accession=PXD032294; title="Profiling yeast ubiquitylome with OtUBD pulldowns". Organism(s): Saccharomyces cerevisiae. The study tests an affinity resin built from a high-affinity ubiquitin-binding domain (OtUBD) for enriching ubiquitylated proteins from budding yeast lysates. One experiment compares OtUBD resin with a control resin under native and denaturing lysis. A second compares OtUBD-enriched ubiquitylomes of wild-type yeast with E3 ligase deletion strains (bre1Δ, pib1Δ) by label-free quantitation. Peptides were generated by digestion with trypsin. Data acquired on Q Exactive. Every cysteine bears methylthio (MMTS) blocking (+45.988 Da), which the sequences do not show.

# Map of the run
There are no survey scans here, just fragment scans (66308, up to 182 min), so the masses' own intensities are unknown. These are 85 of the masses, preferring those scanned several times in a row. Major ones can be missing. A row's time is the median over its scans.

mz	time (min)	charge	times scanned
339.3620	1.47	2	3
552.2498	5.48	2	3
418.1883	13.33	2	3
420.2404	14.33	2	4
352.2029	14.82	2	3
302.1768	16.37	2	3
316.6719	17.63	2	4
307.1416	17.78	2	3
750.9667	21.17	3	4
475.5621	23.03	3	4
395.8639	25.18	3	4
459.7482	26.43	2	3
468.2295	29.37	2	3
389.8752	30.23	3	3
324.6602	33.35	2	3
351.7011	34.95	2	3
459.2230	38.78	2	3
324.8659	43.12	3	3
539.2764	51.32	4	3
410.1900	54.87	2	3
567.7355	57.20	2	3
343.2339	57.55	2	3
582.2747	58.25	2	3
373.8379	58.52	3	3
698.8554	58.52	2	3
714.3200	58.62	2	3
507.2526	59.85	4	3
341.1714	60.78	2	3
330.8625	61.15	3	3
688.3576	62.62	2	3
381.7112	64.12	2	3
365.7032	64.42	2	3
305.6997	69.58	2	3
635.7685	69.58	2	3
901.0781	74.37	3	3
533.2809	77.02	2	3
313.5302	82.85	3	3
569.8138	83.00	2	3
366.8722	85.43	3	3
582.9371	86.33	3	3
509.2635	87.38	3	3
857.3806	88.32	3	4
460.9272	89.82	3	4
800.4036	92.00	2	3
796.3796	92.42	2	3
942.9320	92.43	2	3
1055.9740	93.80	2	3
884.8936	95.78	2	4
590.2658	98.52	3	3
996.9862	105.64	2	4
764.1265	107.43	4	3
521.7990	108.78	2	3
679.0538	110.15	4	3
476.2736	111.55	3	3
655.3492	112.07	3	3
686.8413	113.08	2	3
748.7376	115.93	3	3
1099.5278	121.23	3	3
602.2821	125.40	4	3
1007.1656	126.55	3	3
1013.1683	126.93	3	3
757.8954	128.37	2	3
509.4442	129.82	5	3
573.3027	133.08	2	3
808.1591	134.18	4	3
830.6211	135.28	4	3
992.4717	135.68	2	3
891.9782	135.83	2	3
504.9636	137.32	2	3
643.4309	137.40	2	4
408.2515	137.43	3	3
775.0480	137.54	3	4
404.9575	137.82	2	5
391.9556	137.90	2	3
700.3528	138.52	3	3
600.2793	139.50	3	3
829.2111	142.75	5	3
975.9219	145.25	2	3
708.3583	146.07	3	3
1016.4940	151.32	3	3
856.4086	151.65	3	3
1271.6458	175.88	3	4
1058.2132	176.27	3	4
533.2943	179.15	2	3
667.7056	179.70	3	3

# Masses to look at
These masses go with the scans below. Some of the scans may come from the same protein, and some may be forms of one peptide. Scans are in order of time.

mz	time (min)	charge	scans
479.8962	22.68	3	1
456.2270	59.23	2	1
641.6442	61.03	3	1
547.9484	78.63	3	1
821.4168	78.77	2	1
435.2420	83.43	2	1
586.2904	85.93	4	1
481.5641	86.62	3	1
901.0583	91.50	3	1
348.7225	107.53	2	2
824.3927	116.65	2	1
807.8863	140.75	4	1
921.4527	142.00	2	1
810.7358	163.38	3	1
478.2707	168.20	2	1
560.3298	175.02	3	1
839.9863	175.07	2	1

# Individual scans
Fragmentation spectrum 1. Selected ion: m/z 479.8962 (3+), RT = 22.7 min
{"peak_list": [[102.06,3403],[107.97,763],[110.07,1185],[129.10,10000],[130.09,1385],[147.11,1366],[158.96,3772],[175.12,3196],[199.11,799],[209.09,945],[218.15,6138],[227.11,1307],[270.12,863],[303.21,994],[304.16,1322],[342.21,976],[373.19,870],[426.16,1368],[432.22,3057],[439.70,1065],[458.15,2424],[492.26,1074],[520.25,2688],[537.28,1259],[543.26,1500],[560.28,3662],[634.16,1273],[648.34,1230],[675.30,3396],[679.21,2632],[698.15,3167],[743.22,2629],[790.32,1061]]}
Best hit: SRFEKDDQQER
Chance of being right: 99%
Protein: SIT4-associating protein SAP155 (SAP155, P43612)
Ions assigned: 175.12 is y1, 304.16 is y2, 432.22 is y3, 560.28 is y4, 675.30 is y5, 790.32 is y6, 520.25 is b4, 648.34 is b5, 439.70 is b7++, 543.26 is y4-NH3, 227.11 is b2-NH3, 373.19 is b6-H2O++, 492.26 is a4, 102.06 is imm. E

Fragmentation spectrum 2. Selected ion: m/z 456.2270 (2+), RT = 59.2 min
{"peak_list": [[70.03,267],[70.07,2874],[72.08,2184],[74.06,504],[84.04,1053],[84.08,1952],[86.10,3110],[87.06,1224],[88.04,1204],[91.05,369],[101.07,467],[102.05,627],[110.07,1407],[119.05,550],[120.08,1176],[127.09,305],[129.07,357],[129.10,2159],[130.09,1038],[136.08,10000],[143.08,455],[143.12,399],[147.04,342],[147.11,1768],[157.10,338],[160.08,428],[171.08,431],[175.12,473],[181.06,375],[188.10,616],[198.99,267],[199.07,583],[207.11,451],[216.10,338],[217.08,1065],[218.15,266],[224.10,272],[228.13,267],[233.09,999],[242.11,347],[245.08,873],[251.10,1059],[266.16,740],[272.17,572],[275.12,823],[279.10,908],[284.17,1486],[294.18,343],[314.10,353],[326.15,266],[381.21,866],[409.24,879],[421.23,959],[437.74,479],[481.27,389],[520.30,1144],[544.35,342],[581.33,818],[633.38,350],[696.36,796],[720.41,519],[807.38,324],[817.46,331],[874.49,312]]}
Best hit: NTDSLSFK
Chance of being right: 99%
Protein: Chromatin-remodeling ATPase INO80 (INO80, P53115)
Ions assigned: 147.11 is y1, 294.18 is y2, 381.21 is y3, 581.33 is y5, 696.36 is y6, 216.10 is b2, 129.10 is y1-H2O, 130.09 is y1-NH3, 199.07 is b2-NH3, 314.10 is b3-NH3, 87.06 is a1, 188.10 is a2, 74.06 is imm. T, 84.08 is imm. K-NH3, 86.10 is imm. L/I, 88.04 is imm. D, 120.08 is imm. F

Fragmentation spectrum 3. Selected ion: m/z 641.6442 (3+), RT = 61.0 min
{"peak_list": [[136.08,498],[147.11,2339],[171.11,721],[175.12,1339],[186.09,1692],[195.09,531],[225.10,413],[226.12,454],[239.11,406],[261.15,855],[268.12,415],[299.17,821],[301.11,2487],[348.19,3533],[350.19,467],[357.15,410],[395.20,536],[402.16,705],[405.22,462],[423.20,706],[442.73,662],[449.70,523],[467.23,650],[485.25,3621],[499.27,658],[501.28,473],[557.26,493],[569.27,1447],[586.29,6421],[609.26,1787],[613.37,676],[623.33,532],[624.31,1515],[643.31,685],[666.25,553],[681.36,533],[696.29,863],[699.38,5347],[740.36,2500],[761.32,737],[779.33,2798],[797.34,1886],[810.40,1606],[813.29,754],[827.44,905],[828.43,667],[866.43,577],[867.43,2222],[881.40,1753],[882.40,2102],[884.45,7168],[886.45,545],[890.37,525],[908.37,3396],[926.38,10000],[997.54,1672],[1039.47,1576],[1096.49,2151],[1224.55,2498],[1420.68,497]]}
Best hit: IGDHGESTELGQITHSNK
Chance of being right: 99%
Protein: Protein OS-9 homolog (YOS9, Q99220)
Ions assigned: 147.11 is y1, 261.15 is y2, 348.19 is y3, 485.25 is y4, 586.29 is y5, 699.38 is y6, 350.19 is y6++, 827.44 is y7, 884.45 is y8, 442.73 is y8++, 997.54 is y9, 499.27 is y9++, 171.11 is b2, 423.20 is b4, 609.26 is b6, 696.29 is b7, 797.34 is b8, 926.38 is b9, 1039.47 is b10, 1096.49 is b11, 1224.55 is b12, 467.23 is y4-H2O, 569.27 is y5-NH3, 681.36 is y6-H2O, 810.40 is y7-NH3, 405.22 is y7-H2O++, 867.43 is y8-NH3, 268.12 is b3-H2O, 779.33 is b8-H2O, 908.37 is b9-H2O, 1420.68 is b14-H2O, 395.20 is a4, 186.09 is GQ internal, 195.09 is HG internal, 225.10 is HS internal, 239.11 is TH internal, 299.17 is LGQ internal

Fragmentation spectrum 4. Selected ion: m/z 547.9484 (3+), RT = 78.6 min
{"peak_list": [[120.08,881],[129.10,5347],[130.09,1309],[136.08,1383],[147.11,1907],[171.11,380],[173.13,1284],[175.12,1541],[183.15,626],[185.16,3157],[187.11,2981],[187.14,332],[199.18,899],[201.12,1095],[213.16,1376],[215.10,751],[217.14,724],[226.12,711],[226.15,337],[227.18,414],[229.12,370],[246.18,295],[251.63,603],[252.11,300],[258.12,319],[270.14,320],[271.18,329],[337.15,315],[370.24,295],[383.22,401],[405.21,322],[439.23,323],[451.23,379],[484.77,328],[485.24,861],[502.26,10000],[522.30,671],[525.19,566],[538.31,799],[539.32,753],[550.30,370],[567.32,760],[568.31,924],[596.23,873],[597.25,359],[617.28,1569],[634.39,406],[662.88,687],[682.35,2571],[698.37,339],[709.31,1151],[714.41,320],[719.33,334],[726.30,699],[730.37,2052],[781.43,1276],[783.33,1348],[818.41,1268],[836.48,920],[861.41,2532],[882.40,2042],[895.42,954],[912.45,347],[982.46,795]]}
Best hit: DVKPQNVMIDPTER
Chance of being right: 99%
Protein: Casein kinase II subunit alpha' (CKA2, P19454)
Ions assigned: 175.12 is y1, 405.21 is y3, 502.26 is y4, 251.63 is y4++, 617.28 is y5, 730.37 is y6, 861.41 is y7, 215.10 is b2, 568.31 is b5, 682.35 is b6, 781.43 is b7, 485.24 is y4-NH3, 550.30 is b5-H2O, 187.11 is a2, 201.12 is ID-CO internal, 226.12 is PQ internal, 226.15 is KP internal, 229.12 is ID internal, 439.23 is PQNV internal

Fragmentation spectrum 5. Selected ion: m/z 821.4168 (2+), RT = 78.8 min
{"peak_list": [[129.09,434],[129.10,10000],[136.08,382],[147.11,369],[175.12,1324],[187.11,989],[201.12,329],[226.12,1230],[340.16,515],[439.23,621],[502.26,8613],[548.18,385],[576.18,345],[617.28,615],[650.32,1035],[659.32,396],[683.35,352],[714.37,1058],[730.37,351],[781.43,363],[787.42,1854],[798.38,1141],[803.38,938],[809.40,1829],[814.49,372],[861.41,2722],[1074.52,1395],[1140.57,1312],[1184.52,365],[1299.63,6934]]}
Same neutral mass as scan 4, in a different charge state and at about the same time. Recurring here: that scan's y1, y4, y5, y6 and y7.
Best hit: DVKPQNVMIDPTER
Chance of being right: 99%
Protein: Casein kinase II subunit alpha' (CKA2, P19454)
Ions assigned: 175.12 is y1, 502.26 is y4, 617.28 is y5, 730.37 is y6, 861.41 is y7, 1074.52 is y9, 1299.63 is y11, 650.32 is y11++, 714.37 is y12++, 1140.57 is b10, 187.11 is a2, 226.12 is PQ internal, 340.16 is PQN internal, 439.23 is PQNV internal, 683.35 is PQNVMI internal

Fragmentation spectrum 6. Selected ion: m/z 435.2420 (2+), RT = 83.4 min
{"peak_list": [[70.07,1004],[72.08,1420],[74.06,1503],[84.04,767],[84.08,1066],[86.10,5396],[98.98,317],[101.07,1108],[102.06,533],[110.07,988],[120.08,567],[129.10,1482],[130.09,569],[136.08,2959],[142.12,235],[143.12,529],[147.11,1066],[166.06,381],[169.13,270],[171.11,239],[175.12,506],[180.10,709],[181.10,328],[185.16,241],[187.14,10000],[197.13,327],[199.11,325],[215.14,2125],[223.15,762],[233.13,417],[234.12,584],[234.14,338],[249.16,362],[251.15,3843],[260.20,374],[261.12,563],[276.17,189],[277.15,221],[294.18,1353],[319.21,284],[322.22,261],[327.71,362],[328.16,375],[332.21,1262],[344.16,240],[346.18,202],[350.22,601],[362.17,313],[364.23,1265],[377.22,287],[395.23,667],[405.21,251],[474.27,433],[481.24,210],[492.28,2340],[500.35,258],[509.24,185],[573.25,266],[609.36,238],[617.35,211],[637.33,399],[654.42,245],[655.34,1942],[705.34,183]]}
Best hit: TLYPTFK
Chance of being right: 99%
Protein: Casein kinase II subunit alpha' (CKA2, P19454)
Ions assigned: 147.11 is y1, 294.18 is y2, 395.23 is y3, 492.28 is y4, 655.34 is y5, 215.14 is b2, 129.10 is y1-H2O, 130.09 is y1-NH3, 276.17 is y2-H2O, 277.15 is y2-NH3, 377.22 is y3-H2O, 474.27 is y4-H2O, 637.33 is y5-H2O, 197.13 is b2-H2O, 74.06 is a1, 187.14 is a2, 171.11 is PT-CO internal, 181.10 is PT-H2O internal, 199.11 is PT internal, 233.13 is YP-CO internal, 261.12 is YP internal, 328.16 is PTF-H2O internal, 344.16 is YPT-H2O internal, 346.18 is PTF internal, 362.17 is YPT internal, 509.24 is YPTF internal, 70.07 is imm. P, 84.08 is imm. K-NH3, 86.10 is imm. L/I, 120.08 is imm. F, 136.08 is imm. Y

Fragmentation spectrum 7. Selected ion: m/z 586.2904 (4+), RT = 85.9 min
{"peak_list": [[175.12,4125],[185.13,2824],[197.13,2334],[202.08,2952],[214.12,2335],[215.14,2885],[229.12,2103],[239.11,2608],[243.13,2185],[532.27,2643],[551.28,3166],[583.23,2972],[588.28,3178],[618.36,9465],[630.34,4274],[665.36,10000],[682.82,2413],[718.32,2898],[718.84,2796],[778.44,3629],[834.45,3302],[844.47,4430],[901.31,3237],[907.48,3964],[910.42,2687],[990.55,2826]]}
Best hit: ALTHLELEAADDDDSKQLTTR
Chance of being right: 90%
Protein: 2-(3-amino-3-carboxypropyl)histidine synthase subunit 2 (DPH2, P32461)
Ions assigned: 175.12 is y1, 618.36 is y5, 532.27 is y9++, 682.82 is y12++, 185.13 is b2, 665.36 is b6, 778.44 is b7, 907.48 is b8, 197.13 is LT-H2O internal, 215.14 is LT internal, 239.11 is TH internal, 243.13 is LE internal

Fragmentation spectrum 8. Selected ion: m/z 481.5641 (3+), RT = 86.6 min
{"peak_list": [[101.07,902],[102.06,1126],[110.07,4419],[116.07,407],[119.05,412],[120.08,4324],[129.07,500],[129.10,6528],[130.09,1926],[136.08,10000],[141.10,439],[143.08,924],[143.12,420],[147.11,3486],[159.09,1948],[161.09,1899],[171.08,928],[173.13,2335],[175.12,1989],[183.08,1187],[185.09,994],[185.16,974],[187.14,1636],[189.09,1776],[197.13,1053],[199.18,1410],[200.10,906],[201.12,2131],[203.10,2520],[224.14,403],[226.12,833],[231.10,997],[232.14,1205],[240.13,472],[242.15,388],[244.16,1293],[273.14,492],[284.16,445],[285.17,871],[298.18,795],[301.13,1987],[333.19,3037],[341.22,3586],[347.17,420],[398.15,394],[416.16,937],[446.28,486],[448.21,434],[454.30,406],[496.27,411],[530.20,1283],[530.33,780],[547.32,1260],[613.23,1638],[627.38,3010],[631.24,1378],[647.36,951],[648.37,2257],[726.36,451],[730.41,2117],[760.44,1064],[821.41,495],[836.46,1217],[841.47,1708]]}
Best hit: HYDNTYTTIWK picked at isotope +1
Chance of being right: 99%
Protein: Chromatin-remodeling ATPase INO80 (INO80, P53115)
Ions assigned: 147.11 is y1, 333.19 is y2, 446.28 is y3, 547.32 is y4, 648.37 is y5, 301.13 is b2, 416.16 is b3, 530.20 is b4, 631.24 is b5, 129.10 is y1-H2O, 130.09 is y1-NH3, 398.15 is b3-H2O, 613.23 is b5-H2O, 273.14 is a2, 110.07 is imm. H, 136.08 is imm. Y, 159.09 is imm. W

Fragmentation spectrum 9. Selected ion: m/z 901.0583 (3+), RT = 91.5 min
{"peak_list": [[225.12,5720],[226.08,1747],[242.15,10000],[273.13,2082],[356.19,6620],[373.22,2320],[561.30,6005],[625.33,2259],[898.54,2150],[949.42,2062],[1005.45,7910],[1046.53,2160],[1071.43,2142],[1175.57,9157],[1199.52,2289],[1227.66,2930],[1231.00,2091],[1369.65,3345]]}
Best hit: IQNWM(ox)DDSYYGHGLTNNDSTPTR
Chance of being right: 90%
Protein: Signaling mucin MSB2 (MSB2, P32334)
Ions assigned: 373.22 is y3, 561.30 is y5, 1005.45 is y9, 1175.57 is y11, 1369.65 is y13, 949.42 is y17++, 242.15 is b2, 356.19 is b3, 1071.43 is y19-H2O++, 225.12 is b2-NH3

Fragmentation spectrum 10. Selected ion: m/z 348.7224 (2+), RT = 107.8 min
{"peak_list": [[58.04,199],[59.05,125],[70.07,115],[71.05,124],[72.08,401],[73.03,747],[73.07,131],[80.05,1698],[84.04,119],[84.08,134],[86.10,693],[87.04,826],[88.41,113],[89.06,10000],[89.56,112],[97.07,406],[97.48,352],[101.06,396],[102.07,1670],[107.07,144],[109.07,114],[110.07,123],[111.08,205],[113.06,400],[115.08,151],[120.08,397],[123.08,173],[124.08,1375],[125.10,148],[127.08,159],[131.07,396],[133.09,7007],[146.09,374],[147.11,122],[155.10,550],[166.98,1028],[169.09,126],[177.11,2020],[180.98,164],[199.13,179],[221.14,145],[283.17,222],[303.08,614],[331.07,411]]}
Best hit: unassigned

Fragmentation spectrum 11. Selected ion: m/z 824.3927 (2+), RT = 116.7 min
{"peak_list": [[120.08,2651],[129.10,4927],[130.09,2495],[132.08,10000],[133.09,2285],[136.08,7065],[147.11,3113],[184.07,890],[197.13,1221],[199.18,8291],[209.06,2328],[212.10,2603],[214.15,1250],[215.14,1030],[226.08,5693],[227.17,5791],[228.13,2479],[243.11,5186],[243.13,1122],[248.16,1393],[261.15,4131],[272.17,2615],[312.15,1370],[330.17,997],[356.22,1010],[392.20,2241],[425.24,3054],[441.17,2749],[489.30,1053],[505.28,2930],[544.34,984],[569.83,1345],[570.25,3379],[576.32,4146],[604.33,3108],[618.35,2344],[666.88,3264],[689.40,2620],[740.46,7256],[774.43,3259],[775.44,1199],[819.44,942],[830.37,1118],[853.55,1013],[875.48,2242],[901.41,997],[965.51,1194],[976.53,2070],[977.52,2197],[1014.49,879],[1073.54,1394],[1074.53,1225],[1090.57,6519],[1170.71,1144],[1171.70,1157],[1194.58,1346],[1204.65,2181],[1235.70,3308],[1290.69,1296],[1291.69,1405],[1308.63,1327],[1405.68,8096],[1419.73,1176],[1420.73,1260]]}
Best hit: NQPNNDFELALMNK
Chance of being right: 99%
Protein: Protein OS-9 homolog (YOS9, Q99220)
Ions assigned: 147.11 is y1, 261.15 is y2, 392.20 is y3, 505.28 is y4, 576.32 is y5, 689.40 is y6, 965.51 is y8, 1194.58 is y10, 1308.63 is y11, 1405.68 is y12, 243.11 is b2, 129.10 is y1-H2O, 130.09 is y1-NH3, 226.08 is b2-NH3, 441.17 is PNND internal, 120.08 is imm. F

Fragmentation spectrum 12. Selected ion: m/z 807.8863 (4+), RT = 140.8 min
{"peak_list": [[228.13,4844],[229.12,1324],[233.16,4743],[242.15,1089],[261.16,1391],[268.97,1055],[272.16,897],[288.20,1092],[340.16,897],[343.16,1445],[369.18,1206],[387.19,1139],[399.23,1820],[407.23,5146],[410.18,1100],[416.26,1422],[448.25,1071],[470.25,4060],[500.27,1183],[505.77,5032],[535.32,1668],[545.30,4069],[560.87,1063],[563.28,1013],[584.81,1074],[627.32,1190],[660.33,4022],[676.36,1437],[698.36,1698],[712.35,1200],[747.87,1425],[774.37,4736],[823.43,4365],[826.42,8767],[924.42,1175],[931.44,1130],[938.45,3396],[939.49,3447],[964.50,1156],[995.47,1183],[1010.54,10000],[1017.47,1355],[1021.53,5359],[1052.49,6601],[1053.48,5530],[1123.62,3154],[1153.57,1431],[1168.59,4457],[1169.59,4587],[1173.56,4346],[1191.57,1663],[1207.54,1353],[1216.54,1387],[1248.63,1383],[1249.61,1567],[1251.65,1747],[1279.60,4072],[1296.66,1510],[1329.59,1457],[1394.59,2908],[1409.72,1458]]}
Best hit: NIDISALAPNKNDFHAIDFDNENDEQLR
Chance of being right: 90%
Protein: Chromatin-remodeling ATPase INO80 (INO80, P53115)
Ions assigned: 288.20 is y2, 416.26 is y3, 545.30 is y4, 660.33 is y5, 774.37 is y6, 1017.47 is y8, 1394.59 is y11, 228.13 is b2, 343.16 is b3, 1251.65 is b12, 399.23 is y3-NH3, 1207.54 is y20-NH3++
Likely co-fragmented peptide: RLEPMAQLAIQFGNDSIKPYK, charge 3, m/z 807.10; its peaks: 407.23 is y3, 535.32 is y4, 627.32 is b5, 698.36 is b6, 826.42 is b7, 1010.54 is b9, 1021.53 is y9, 1168.59 is y10

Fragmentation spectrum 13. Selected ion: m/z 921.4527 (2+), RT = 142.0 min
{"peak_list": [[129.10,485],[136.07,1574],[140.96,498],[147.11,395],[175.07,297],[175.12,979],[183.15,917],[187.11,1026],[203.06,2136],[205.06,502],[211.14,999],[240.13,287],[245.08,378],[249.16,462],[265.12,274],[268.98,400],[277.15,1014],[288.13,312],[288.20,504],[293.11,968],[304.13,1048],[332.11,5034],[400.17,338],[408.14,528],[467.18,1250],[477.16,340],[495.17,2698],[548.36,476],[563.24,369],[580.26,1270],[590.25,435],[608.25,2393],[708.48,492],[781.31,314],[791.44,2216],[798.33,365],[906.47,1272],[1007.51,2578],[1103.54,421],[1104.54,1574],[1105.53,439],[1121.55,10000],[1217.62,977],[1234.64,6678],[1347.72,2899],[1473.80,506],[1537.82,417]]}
Best hit: SDEYLINTDNELFLR
Chance of being right: 99%
Protein: Protein OS-9 homolog (YOS9, Q99220)
Ions assigned: 175.12 is y1, 288.20 is y2, 548.36 is y4, 791.44 is y6, 906.47 is y7, 1007.51 is y8, 1121.55 is y9, 1234.64 is y10, 1347.72 is y11, 203.06 is b2, 332.11 is b3, 495.17 is b4, 608.25 is b5, 1103.54 is y9-H2O, 1217.62 is y10-NH3, 477.16 is b4-H2O, 590.25 is b5-H2O, 175.07 is a2, 467.18 is a4, 580.26 is a5, 245.08 is DE internal, 249.16 is YL-CO internal, 265.12 is EY-CO internal, 277.15 is YL internal, 293.11 is EY internal, 408.14 is DEY internal, 136.07 is imm. Y

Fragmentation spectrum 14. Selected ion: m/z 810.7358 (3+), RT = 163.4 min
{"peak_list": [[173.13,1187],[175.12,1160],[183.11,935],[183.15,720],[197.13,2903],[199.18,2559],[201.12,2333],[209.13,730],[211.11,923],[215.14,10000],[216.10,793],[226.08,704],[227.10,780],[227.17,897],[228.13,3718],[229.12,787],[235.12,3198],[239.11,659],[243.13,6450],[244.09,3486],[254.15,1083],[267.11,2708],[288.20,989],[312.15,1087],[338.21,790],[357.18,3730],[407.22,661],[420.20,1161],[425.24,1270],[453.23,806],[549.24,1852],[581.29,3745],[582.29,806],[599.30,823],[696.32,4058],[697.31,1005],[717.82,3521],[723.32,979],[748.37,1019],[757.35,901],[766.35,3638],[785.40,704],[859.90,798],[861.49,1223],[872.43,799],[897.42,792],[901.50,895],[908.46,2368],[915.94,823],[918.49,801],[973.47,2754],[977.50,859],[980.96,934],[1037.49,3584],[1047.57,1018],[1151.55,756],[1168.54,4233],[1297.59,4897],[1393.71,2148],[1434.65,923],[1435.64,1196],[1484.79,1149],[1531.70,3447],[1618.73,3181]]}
Best hit: ELLNEIVSPHEMEVIFENMR picked at isotope +1
Chance of being right: 99%
Protein: Protein OS-9 homolog (YOS9, Q99220)
Ions assigned: 175.12 is y1, 420.20 is y3, 549.24 is y4, 908.46 is y7, 1037.49 is y8, 1168.54 is y9, 1297.59 is y10, 1434.65 is y11, 717.82 is y11++, 1531.70 is y12, 766.35 is y12++, 1618.73 is y13, 915.94 is y15++, 243.13 is b2, 599.30 is b5, 757.35 is y12-H2O++, 338.21 is b3-H2O, 453.23 is b4-NH3, 581.29 is b5-H2O, 215.14 is a2, 199.18 is LL-CO internal, 201.12 is EV-CO internal, 211.11 is EV-H2O internal, 216.10 is NE-CO internal, 226.08 is NE-H2O internal, 227.17 is LL internal, 228.13 is LN internal, 229.12 is EV internal, 235.12 is PH internal, 239.11 is HE-CO internal, 244.09 is NE internal, 267.11 is HE internal, 357.18 is LNE internal

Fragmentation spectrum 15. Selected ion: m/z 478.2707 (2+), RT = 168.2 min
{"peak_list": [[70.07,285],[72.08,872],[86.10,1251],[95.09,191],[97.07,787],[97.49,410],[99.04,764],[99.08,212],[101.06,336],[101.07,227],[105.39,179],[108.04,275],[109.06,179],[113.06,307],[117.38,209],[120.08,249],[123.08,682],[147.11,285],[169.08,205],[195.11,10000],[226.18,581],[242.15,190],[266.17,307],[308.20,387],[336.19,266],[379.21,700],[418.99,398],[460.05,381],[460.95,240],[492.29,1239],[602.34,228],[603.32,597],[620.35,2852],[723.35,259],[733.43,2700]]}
Best hit: LQHLYPGK
Chance of being right: 90%
Protein: Inactive alanine aminotransferase (ALT2, P52892)
Ions assigned: 147.11 is y1, 242.15 is b2, 379.21 is b3, 492.29 is b4, 70.07 is imm. P, 86.10 is imm. L/I, 101.07 is imm. Q

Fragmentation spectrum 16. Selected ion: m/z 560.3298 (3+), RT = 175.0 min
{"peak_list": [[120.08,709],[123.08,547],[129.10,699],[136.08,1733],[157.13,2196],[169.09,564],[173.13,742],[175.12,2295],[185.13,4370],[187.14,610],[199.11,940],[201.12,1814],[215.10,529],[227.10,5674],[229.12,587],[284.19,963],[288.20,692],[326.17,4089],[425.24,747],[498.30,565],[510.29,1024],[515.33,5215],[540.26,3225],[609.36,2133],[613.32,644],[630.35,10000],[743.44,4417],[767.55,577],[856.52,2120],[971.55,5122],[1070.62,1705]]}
Best hit: LAVPEVVDLIDNLLR
Chance of being right: 99%
Protein: Casein kinase II subunit alpha' (CKA2, P19454)
Ions assigned: 175.12 is y1, 288.20 is y2, 515.33 is y4, 630.35 is y5, 743.44 is y6, 856.52 is y7, 971.55 is y8, 1070.62 is y9, 185.13 is b2, 284.19 is b3, 510.29 is b5, 609.36 is b6, 498.30 is y4-NH3, 613.32 is y5-NH3, 157.13 is a2, 199.11 is PE-CO internal, 201.12 is EV-CO internal, 215.10 is VD internal, 227.10 is PE internal, 229.12 is EV internal, 326.17 is VPE internal, 425.24 is VPEV internal, 540.26 is PEVVD internal

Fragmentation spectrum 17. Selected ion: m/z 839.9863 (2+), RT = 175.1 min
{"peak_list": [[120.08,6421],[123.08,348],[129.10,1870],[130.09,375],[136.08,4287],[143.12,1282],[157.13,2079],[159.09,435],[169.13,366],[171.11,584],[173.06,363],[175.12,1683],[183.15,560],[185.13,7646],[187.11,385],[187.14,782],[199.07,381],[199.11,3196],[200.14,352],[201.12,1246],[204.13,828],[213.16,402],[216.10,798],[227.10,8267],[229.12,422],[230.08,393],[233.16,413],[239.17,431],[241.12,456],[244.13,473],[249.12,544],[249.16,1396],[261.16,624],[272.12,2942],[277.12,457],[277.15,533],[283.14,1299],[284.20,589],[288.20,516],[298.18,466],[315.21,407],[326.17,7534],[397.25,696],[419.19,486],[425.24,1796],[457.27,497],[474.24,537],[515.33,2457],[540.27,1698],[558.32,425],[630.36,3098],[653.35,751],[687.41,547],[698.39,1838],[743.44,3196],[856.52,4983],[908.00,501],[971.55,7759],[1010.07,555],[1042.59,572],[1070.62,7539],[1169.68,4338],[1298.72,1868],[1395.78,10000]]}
The same neutral mass as scan 16, in a different charge state and at about the same time. Shared peaks include scan 16's y1, y2, y4, y5, y6, y7, y8 and y9.
Best hit: LAVPEVVDLIDNLLR
Chance of being right: 90%
Protein: Casein kinase II subunit alpha' (CKA2, P19454)
Ions assigned: 175.12 is y1, 288.20 is y2, 515.33 is y4, 630.36 is y5, 743.44 is y6, 856.52 is y7, 971.55 is y8, 1070.62 is y9, 1169.68 is y10, 1298.72 is y11, 1395.78 is y12, 698.39 is y12++, 185.13 is b2, 284.20 is b3, 157.13 is a2, 143.12 is AV-CO internal, 171.11 is AV internal, 199.11 is PE-CO internal, 201.12 is EV-CO internal, 227.10 is PE internal, 229.12 is EV internal, 230.08 is DN internal, 326.17 is VPE internal, 425.24 is VPEV internal, 540.27 is PEVVD internal, 653.35 is PEVVDL internal

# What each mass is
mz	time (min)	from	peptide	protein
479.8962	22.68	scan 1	SRFEKDDQQER	SAP155
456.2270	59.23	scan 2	NTDSLSFK	INO80
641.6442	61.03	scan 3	IGDHGESTELGQITHSNK	YOS9
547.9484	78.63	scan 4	DVKPQNVMIDPTER	CKA2
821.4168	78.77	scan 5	DVKPQNVMIDPTER	CKA2
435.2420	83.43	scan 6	TLYPTFK	CKA2
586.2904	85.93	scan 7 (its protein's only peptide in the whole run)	ALTHLELEAADDDDSKQLTTR	DPH2 (rests on one peptide)
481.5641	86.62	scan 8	HYDNTYTTIWK picked at isotope +1	INO80
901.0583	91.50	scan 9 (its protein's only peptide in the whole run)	IQNWM(ox)DDSYYGHGLTNNDSTPTR	MSB2 (rests on one peptide)
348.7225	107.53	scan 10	unknown	-
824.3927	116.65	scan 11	NQPNNDFELALMNK	YOS9
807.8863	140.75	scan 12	NIDISALAPNKNDFHAIDFDNENDEQLR	INO80
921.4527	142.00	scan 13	SDEYLINTDNELFLR	YOS9
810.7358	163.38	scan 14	ELLNEIVSPHEMEVIFENMR picked at isotope +1	YOS9
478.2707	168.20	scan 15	LQHLYPGK	ALT2
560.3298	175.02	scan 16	LAVPEVVDLIDNLLR	CKA2
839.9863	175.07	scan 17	LAVPEVVDLIDNLLR	CKA2

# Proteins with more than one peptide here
- Scans 2, 8 and 12: 3 peptides of Chromatin-remodeling ATPase INO80 (INO80, P53115). These scans cover residues 468-478, 619-646 and 1161-1168 of its 1489 residues.
- Scans 3, 11, 13 and 14: 4 peptides of Protein OS-9 homolog (YOS9, Q99220). These scans cover residues 397-414, 424-438 and 448-481 of its 542 residues.
- Scans 4, 5, 6, 16 and 17: 3 peptides of Casein kinase II subunit alpha' (CKA2, P19454). These scans cover residues 134-140, 167-180 and 302-316 of its 339 residues.